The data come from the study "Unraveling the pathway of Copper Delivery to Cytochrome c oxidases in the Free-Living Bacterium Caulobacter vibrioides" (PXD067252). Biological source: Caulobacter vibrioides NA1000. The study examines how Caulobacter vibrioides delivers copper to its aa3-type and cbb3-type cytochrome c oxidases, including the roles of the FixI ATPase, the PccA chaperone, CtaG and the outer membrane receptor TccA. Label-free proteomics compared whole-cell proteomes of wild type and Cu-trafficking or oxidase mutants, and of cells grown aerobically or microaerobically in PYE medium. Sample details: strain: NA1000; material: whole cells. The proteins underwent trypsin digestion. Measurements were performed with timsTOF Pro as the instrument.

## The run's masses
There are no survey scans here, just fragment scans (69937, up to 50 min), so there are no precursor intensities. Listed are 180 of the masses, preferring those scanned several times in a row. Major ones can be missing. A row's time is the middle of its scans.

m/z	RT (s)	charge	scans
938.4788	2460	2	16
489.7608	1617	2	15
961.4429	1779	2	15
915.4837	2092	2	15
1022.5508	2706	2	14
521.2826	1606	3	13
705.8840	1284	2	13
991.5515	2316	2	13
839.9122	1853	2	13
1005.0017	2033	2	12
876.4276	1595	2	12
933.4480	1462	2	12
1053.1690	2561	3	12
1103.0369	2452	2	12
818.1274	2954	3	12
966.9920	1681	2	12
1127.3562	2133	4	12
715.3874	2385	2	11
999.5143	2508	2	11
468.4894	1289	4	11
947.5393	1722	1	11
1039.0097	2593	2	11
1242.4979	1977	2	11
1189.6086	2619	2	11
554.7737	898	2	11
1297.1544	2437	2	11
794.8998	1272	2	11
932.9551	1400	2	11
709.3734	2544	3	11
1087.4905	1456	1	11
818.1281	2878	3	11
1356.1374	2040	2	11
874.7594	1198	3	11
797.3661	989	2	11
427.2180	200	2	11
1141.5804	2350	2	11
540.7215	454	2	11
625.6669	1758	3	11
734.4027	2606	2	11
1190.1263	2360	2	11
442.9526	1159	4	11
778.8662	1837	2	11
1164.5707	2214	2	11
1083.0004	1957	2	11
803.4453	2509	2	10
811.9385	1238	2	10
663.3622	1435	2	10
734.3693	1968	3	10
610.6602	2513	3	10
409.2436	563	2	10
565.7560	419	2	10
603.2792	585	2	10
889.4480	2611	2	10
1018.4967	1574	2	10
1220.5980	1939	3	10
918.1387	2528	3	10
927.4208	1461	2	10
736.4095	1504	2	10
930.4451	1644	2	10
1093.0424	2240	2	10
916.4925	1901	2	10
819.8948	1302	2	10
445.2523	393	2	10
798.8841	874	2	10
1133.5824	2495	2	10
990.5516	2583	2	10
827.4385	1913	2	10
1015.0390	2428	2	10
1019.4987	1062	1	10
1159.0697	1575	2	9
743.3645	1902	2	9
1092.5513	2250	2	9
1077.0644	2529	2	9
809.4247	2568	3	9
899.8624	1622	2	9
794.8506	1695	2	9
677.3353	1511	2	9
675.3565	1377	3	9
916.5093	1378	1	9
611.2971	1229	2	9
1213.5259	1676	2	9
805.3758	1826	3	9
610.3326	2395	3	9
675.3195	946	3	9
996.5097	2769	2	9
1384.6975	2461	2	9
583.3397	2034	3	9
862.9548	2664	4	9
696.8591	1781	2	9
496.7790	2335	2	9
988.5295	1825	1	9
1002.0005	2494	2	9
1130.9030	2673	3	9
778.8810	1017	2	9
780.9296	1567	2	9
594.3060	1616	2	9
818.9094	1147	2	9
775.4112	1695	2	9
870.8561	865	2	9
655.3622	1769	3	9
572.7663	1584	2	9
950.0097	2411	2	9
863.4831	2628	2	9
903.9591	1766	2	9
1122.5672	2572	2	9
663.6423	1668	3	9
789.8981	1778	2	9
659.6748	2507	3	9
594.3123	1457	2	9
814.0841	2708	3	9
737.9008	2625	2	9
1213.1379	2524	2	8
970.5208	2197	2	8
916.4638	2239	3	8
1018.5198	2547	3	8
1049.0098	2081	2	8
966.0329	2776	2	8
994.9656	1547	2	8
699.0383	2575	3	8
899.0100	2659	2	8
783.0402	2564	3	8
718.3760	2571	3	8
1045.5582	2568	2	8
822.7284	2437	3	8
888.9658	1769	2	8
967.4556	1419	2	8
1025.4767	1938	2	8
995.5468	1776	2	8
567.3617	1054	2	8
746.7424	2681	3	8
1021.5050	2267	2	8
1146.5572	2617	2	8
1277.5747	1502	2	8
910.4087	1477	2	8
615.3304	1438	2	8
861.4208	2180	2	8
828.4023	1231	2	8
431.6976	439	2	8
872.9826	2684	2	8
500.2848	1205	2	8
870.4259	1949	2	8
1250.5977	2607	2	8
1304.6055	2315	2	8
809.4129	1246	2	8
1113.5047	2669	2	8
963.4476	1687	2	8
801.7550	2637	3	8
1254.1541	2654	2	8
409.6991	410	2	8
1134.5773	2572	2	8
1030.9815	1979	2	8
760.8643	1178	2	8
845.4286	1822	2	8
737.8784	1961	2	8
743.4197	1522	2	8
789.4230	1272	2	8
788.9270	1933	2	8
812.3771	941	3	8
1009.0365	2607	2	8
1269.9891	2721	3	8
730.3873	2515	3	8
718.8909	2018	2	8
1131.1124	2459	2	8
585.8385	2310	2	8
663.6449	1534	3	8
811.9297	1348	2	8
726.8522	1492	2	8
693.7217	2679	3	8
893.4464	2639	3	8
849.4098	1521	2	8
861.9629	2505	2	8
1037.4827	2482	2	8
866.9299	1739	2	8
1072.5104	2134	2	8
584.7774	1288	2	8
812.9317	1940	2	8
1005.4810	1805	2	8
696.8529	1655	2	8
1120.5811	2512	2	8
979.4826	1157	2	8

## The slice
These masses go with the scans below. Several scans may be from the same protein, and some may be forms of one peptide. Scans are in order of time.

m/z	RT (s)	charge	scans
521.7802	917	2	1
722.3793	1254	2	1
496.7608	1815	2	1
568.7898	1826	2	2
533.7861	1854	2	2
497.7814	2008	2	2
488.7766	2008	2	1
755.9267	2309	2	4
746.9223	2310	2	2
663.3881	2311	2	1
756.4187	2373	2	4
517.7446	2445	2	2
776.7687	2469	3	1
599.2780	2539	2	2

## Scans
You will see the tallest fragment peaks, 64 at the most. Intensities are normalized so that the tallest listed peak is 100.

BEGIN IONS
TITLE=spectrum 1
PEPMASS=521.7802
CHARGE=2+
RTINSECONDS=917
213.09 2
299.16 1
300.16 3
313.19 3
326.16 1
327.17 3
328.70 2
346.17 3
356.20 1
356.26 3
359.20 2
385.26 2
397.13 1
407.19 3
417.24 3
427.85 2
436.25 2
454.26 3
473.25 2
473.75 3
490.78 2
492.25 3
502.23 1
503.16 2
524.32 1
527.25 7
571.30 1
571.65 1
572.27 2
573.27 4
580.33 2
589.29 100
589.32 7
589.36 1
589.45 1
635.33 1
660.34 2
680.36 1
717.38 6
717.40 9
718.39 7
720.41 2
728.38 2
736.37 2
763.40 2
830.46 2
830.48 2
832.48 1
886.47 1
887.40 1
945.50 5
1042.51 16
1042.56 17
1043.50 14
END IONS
Putative peptide: PDLKPETSR 99%
Peak assignments:
ion	m/z
b2	213.09
y3-NH3	346.17
y6++	359.20
b4-H2O	436.25
b4	454.26
y8++	473.25
y4	492.25
y5-NH3	572.27
y5	589.29
b6	680.36
y6	717.40
b7-H2O	763.40
y7	830.48
y8	945.50
p	1042.56

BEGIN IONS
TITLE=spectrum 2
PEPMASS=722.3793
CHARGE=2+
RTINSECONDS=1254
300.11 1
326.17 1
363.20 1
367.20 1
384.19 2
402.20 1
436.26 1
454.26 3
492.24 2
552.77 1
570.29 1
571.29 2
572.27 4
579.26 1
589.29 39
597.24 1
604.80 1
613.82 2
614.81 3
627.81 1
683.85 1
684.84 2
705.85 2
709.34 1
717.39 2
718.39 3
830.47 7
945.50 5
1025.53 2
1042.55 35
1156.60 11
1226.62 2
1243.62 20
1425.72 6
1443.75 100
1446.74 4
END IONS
Relative to scan 1, the neutral mass is about 401.20 Da heavier. Shared peaks include that scan's y4, y5, y6, y7 and y8.
Putative peptide: SISNPDLKPETSR 99%
Peak assignments:
ion	m/z
internal PDL	326.17
y3	363.20
b4-H2O	384.19
b4	402.20
y4	492.24
y10-NH3++	570.29
y5-NH3	572.27
y5	589.29
b6-NH3	597.24
b7-H2O	709.34
y6	717.39
y7	830.47
y8	945.50
y9-NH3	1025.53
y9	1042.55
y10	1156.60
y11-NH3	1226.62
y11	1243.62
p	1443.75

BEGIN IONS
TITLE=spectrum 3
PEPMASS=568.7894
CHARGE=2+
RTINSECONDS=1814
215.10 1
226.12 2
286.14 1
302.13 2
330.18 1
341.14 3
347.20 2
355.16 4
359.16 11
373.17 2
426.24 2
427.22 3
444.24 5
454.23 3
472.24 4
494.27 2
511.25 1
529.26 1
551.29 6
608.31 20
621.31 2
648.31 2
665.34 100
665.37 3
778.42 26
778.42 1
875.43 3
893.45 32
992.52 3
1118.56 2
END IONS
Putative peptide: GSVDLGGGFTAR 99%
Peak assignments:
ion	m/z
internal VD	215.10
b3-H2O	226.12
internal DLG	286.14
internal SVD	302.13
y3-NH3	330.18
b4-H2O	341.14
y3	347.20
b4	359.16
a5	444.24
b5-H2O	454.23
b5	472.24
y4	494.27
b6-H2O	511.25
b6	529.26
y5	551.29
y6	608.31
y7-NH3	648.31
y7	665.34
y8	778.42
y9-H2O	875.43
y9	893.45
y10	992.52

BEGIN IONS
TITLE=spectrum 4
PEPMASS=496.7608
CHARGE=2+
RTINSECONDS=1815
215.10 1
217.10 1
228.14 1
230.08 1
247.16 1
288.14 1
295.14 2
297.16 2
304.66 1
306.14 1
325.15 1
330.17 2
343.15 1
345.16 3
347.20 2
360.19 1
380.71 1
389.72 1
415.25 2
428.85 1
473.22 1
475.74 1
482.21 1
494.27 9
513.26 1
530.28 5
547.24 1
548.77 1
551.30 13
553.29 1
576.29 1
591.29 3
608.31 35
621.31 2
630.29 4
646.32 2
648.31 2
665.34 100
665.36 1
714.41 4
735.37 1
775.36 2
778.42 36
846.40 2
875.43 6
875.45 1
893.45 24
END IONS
Compared with scan 3, the neutral mass is about 144.06 Da lighter. Shared peaks include scan 3's y3, y4, y5, y6, y7, y8 and y9. Moved by the same mass: that scan's b4 to 215.10 (b2 here).
Putative peptide: VDLGGGFTAR 99%
Peak assignments:
ion	m/z
b2	215.10
internal LGG	228.14
y6++	304.66
y3-NH3	330.17
y3	347.20
y8-H2O++	380.71
y8++	389.72
y4	494.27
y5	551.30
y6-NH3	591.29
y6	608.31
b7	646.32
y7-NH3	648.31
y7	665.34
y8	778.42
y9-H2O	875.43
y9	893.45

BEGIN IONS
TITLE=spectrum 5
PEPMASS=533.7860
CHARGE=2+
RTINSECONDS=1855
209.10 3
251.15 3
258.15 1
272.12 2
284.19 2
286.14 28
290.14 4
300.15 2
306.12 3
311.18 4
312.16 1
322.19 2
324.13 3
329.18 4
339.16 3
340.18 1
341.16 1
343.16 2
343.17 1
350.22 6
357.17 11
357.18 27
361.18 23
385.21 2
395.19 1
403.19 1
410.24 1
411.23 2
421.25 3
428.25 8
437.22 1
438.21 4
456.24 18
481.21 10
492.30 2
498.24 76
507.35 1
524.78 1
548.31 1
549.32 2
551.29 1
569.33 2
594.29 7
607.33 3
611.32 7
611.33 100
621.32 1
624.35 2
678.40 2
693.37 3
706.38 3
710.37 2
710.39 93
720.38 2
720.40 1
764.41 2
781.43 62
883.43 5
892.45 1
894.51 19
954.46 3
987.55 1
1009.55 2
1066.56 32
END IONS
Putative peptide: GDLAVIHADR 99%
Peak assignments:
ion	m/z
internal HA	209.10
internal IH	251.15
a3	258.15
internal LAV	284.19
b3	286.14
y2	290.14
internal DLA	300.15
internal IHA	322.19
internal HAD	324.13
b4-H2O	339.16
y3-H2O	343.17
internal VIH	350.22
b4	357.18
y3	361.18
internal AVIH	421.25
a5	428.25
internal IHAD	437.22
b5	456.24
y4-NH3	481.21
y4	498.24
p-H2O++	524.78
b6	569.33
y5-NH3	594.29
y5	611.33
y6-NH3	693.37
b7	706.38
y6	710.39
y7-NH3	764.41
y7	781.43
b9	892.45
y8	894.51
y9	1009.55
p	1066.56

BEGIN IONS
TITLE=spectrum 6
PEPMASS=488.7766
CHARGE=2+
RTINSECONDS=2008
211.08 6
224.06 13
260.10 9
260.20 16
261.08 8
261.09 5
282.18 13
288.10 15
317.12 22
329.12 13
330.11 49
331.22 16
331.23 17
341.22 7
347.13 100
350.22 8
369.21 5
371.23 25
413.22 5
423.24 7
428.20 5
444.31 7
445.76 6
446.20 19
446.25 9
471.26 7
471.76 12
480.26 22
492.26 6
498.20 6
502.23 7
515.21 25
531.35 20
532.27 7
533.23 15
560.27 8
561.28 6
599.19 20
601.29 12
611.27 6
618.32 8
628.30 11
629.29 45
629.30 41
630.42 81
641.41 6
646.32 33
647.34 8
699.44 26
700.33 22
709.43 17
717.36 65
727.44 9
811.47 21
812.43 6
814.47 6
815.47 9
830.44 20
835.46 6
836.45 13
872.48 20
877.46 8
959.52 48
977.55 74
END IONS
Putative peptide: NYS[Dehydrated]VSLALK 90%
Peak assignments:
ion	m/z
b2-H2O	260.10
y2	260.20
b2-NH3	261.09
b3-H2O	329.12
b3-NH3	330.11
y3	331.23
y7-H2O++	341.22
b3	347.13
y7++	350.22
internal S[Dehydrated]VSL	369.21
internal VSLA	371.23
y8-NH3++	423.24
b4-H2O	428.20
y4	444.31
b4	446.20
p-NH3++	480.26
y5	531.35
b5	533.23
a6	618.32
b6-H2O	628.30
b6-NH3	629.29
y6	630.42
b6	646.32
y7	699.44
b7-NH3	700.33
b7	717.36
b8-H2O	812.43
b8	830.44

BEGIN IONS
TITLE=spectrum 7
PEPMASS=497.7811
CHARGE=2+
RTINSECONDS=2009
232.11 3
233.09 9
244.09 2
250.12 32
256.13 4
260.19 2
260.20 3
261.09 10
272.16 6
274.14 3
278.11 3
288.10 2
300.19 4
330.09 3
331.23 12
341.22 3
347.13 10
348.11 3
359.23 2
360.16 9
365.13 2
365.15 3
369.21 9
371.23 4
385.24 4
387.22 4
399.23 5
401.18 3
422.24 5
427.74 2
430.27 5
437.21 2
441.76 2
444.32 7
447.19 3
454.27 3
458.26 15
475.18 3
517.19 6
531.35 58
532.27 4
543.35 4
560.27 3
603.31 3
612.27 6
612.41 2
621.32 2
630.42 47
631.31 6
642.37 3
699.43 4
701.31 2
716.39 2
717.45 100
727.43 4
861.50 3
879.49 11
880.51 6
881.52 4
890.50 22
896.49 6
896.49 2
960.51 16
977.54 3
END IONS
Relative to scan 6, the neutral mass is about 18.01 Da heavier. Shared peaks include that scan's y2, y3, y4, y5 and y6. Shifted by that mass, divided by the ion's charge: scan 6's b3 to 365.15, y7 to 717.45, y7++ to 359.23.
Putative peptide: NYSVSLALK 99%
Peak assignments:
ion	m/z
a2	250.12
internal SVS-H2O	256.13
y2	260.20
b2-NH3	261.09
internal SLA	272.16
internal SVS	274.14
b2	278.11
internal VSL	300.19
y3	331.23
b3-H2O	347.13
b3-NH3	348.11
y7++	359.23
b3	365.15
internal VSLA	371.23
internal SLAL	385.24
internal SVSL	387.22
y4	444.32
b4-NH3	447.19
y5	531.35
y6-H2O	612.41
y6	630.42
y7-H2O	699.43
y7	717.45
y8	880.51

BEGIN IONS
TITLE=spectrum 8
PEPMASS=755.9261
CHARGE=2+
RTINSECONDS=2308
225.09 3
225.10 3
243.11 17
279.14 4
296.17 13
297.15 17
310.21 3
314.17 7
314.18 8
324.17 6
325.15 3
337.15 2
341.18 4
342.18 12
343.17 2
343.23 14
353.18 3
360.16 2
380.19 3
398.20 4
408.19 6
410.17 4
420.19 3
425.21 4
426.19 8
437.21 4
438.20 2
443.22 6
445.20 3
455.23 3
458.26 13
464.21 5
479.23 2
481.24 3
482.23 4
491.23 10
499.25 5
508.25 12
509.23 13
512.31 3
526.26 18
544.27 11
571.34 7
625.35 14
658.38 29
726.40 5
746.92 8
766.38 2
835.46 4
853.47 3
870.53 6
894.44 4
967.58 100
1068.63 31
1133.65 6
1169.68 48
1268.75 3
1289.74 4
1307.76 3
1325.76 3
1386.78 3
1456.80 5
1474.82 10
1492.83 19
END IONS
Putative peptide: ANGVTTPLVSIDPVK 99%
Peak assignments:
ion	m/z
b3-H2O	225.10
b3	243.11
internal PLV	310.21
a4	314.18
b4-H2O	324.17
b4-NH3	325.15
b4	342.18
y3	343.23
b5-H2O	425.21
b5-NH3	426.19
b5	443.22
y4	458.26
b6-H2O	526.26
b6	544.27
y5	571.34
internal PLVSID	625.35
y6	658.38
p-H2O++	746.92
b9-H2O	835.46
b9	853.47
y8	870.53
y9	967.58
y10	1068.63
y11	1169.68
y12	1268.75
y13-H2O	1307.76
y13	1325.76

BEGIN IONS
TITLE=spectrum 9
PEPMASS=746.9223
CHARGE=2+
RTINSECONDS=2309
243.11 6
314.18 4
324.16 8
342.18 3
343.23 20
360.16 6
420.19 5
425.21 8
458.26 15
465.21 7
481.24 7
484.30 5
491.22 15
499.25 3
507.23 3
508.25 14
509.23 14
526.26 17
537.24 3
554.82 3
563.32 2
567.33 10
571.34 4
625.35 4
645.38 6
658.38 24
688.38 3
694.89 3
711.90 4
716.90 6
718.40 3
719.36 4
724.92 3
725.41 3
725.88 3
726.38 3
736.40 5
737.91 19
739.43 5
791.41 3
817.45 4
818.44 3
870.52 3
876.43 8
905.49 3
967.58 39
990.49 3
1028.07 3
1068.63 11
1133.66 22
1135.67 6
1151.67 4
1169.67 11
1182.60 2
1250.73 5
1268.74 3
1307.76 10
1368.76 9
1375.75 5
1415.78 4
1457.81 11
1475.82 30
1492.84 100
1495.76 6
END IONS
Against scan 8, this peptide measures about 18.01 Da lighter. The peaks in common include scan 8's b4, y3, y4, y5, y6, y8, y9 and y10. Moved by the same mass: scan 8's b5 to 425.21, b6 to 526.26, y11 to 1151.67, y12 to 1250.73, y13 to 1307.76.
Putative peptide: ANGVT[Dehydrated]TPLVSIDPVK 80%
Peak assignments:
ion	m/z
b3	243.11
a4	314.18
b4-H2O	324.16
b4	342.18
y3	343.23
b5	425.21
y4	458.26
y9++	484.30
b6-H2O	508.25
b6-NH3	509.23
b6	526.26
y11-H2O++	567.33
y5	571.34
y13-H2O++	645.38
y6	658.38
b8-NH3	719.36
b8	736.40
p-H2O++	737.91
y7-H2O	739.43
b9-H2O	817.45
b9-NH3	818.44
y8	870.52
y9	967.58
y10	1068.63
y11-H2O	1133.66
y11	1151.67
y12	1250.73
y13	1307.76
p	1492.84

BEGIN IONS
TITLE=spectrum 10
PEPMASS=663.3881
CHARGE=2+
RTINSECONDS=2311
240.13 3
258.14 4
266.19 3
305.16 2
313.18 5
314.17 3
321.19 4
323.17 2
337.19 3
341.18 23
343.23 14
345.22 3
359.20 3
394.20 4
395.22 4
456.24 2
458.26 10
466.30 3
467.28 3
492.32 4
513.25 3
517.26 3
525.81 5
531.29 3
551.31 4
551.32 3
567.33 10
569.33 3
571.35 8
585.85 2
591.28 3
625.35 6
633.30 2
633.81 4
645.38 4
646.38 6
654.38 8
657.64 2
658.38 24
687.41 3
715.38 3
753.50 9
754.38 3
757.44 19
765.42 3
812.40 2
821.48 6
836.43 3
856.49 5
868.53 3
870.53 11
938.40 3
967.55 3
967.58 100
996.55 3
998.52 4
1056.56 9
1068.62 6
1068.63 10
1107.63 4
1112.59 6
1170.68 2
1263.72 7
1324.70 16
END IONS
Against scan 8, this peptide measures about 185.08 Da lighter. Shared peaks include that scan's y3, y4, y5, y6, y8, y9 and y10. Shifted by that mass: that scan's b5 to 258.14 (b3 here), b6 to 359.20 (b4 here).
Putative peptide: GVTTPLVSIDPVK 99%
Peak assignments:
ion	m/z
b3-H2O	240.13
b3	258.14
b4-H2O	341.18
y3	343.23
b4	359.20
b5	456.24
y4	458.26
y10-H2O++	525.81
b6-H2O	551.32
b6	569.33
y5	571.35
internal PLVSID	625.35
p-H2O++	654.38
y6	658.38
y7	757.44
y8	870.53
y9	967.58
y10	1068.63

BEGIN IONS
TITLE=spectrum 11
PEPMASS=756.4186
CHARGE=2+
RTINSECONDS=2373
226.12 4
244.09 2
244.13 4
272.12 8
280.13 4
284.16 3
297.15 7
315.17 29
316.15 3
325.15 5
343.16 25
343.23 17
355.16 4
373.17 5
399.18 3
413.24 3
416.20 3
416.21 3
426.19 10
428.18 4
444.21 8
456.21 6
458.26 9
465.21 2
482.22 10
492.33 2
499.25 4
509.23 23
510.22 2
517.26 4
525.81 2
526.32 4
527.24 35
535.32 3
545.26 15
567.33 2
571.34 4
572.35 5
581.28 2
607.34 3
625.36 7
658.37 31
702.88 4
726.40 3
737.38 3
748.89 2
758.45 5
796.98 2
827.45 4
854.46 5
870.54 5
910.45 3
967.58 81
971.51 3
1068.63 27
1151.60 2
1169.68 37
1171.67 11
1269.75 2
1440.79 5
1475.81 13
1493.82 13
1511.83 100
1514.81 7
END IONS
Relative to scan 8, this peptide measures about 0.98 Da heavier. Recurring here: that scan's y3, y4, y5, y6, y8, y9, y10 and y11. Shifted by that mass: scan 8's b3 to 244.09, b4 to 343.16, b5 to 444.21, b6 to 545.26, b9 to 854.46.
Putative peptide: AN[Deamidated]GVTTPLVSIDPVK 98%
Peak assignments:
ion	m/z
b3	244.09
a4	315.17
internal SID	316.15
b4-H2O	325.15
b4	343.16
y3	343.23
internal N[Deamidated]GVT	373.17
internal TTPL	413.24
a5	416.21
b5-H2O	426.19
b5	444.21
y4	458.26
a6	517.26
y10-H2O++	525.81
y10-NH3++	526.32
b6-H2O	527.24
b6	545.26
y5	571.34
internal PLVSID	625.36
y6	658.37
b8-H2O	737.38
b9	854.46
y8	870.54
y9	967.58
y10	1068.63
b12-H2O	1151.60
y11	1169.68
y14	1440.79
p	1511.83

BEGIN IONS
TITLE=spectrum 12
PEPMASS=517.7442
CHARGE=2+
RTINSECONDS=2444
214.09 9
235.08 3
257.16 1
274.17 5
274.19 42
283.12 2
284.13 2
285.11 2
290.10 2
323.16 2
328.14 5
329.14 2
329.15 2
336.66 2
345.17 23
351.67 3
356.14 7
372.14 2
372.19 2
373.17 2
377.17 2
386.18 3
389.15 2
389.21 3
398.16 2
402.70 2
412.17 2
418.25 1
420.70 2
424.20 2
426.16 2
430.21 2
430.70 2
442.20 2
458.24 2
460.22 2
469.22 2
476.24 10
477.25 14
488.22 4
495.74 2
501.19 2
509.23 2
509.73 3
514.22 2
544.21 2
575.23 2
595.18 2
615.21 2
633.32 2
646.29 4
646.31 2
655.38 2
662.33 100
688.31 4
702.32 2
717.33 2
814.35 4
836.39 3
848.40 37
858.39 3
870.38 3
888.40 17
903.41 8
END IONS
Putative peptide: WWWSDVR 98%
Peak assignments:
ion	m/z
y2-NH3	257.16
y2	274.19
y5-NH3++	323.16
a2	345.17
y3-NH3	372.19
b2	373.17
internal WSD	389.15
y3	389.21
y4-H2O	458.24
y4	476.24
p-NH3++	509.23
b4	646.29
y5	662.33
y6	848.40

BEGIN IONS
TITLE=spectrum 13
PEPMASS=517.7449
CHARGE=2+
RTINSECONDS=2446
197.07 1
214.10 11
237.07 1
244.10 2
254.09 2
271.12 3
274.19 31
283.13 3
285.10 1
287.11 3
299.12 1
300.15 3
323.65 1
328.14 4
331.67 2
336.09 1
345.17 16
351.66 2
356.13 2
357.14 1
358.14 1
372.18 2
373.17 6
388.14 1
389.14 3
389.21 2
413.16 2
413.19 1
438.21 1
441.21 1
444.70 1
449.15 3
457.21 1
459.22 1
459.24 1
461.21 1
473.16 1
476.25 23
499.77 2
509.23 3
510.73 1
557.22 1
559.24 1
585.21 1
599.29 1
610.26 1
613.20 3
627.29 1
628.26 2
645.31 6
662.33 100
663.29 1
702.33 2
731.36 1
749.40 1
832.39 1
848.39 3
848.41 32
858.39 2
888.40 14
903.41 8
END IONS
Same precursor as scan 12 and at about the same time. Shared peaks include that scan's b2, y2, y3, y4, y5 and y6.
Putative peptide: WWWSDVR 98%
Peak assignments:
ion	m/z
y2	274.19
y5++	331.67
a2	345.17
y3-NH3	372.18
b2	373.17
internal WSD	389.14
y3	389.21
y4-NH3	459.22
y4	476.25
p-NH3++	509.23
b3	559.24
b4-H2O	628.26
y5	662.33
y6	848.41

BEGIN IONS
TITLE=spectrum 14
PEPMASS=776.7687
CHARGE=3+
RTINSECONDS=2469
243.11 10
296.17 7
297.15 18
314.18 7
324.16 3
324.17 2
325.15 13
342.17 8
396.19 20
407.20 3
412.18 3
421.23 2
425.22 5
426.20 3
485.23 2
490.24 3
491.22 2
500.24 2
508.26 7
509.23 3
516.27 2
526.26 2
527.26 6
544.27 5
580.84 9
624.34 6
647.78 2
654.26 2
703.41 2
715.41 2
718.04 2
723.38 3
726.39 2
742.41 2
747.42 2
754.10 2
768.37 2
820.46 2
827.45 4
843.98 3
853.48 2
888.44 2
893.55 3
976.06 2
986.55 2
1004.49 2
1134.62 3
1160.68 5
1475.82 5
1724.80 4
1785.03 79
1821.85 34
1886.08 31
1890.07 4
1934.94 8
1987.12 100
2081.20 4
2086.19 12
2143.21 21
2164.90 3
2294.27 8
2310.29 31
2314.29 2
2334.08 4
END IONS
Relative to scan 8, this peptide measures about 817.45 Da heavier. The peaks in common include scan 8's b3, b4, b6 and b9. Moved by the same mass: that scan's y3 to 1160.68 (y11 here), y6 to 1475.82 (y14 here), y9 to 1785.03 (y17 here), y10 to 1886.08 (y18 here), y11 to 1987.12 (y19 here).
Putative peptide: ANGVTTPLVSIDPVKITGGVAYR 90%
Peak assignments:
ion	m/z
b3	243.11
a4	314.18
b4-H2O	324.17
b4-NH3	325.15
b4	342.17
b5-H2O	425.22
b5-NH3	426.20
b6-H2O	526.26
b6	544.27
y11++	580.84
y7	723.38
b9	853.48
y11	1160.68
y14	1475.82
y17	1785.03
y18	1886.08
y19	1987.12
y20	2086.19
y21	2143.21

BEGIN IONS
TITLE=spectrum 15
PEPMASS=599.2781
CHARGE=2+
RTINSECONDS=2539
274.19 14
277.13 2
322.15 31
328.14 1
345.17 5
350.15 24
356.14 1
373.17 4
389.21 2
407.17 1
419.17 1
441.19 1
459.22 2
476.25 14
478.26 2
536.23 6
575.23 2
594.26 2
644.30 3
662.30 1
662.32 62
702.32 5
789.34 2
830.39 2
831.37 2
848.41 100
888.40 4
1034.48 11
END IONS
Compared with scan 13, this peptide measures about 163.07 Da heavier. Shared peaks include that scan's y2, y3, y4, y5 and y6. Shifted by that mass: scan 13's b2 to 536.23 (b3 here).
Putative peptide: YWWWSDVR 99%
Peak assignments:
ion	m/z
y2	274.19
a2	322.15
internal WW-CO	345.17
b2	350.15
internal WW	373.17
y3	389.21
y4-NH3	459.22
y4	476.25
b3	536.23
internal WWSD	575.23
y5	662.32
y6-H2O	830.39
y6-NH3	831.37
y6	848.41
y7	1034.48

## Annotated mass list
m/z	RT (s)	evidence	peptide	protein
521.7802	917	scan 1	PDLKPETSR	hutA
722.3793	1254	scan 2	SISNPDLKPETSR	hutA
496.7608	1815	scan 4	VDLGGGFTAR	hutA
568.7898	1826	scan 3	GSVDLGGGFTAR	hutA
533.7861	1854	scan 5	GDLAVIHADR	hutA
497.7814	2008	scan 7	NYSVSLALK	hutA
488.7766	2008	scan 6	NYS[Dehydrated]VSLALK	hutA
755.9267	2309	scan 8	ANGVTTPLVSIDPVK	hutA
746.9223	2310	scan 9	ANGVT[Dehydrated]TPLVSIDPVK (uncertain)	hutA, if the peptide is right
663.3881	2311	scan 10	GVTTPLVSIDPVK	hutA
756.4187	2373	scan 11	AN[Deamidated]GVTTPLVSIDPVK	hutA
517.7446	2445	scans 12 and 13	WWWSDVR	hutA
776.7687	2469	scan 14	ANGVTTPLVSIDPVKITGGVAYR	hutA
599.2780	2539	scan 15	YWWWSDVR	hutA

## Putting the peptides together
- Scans 1, 2, 3, 4, 5, 6, 7, 8, 10, 11, 12, 13, 14 and 15: 11 peptides of TonB-dependent outer membrane channel HutA (hutA, A0A0H3CA06). These scans cover residues 514-526, 588-599, 611-633, 641-650, 699-706 and 724-732 of its 733 residues. Scan 9 may belong here too.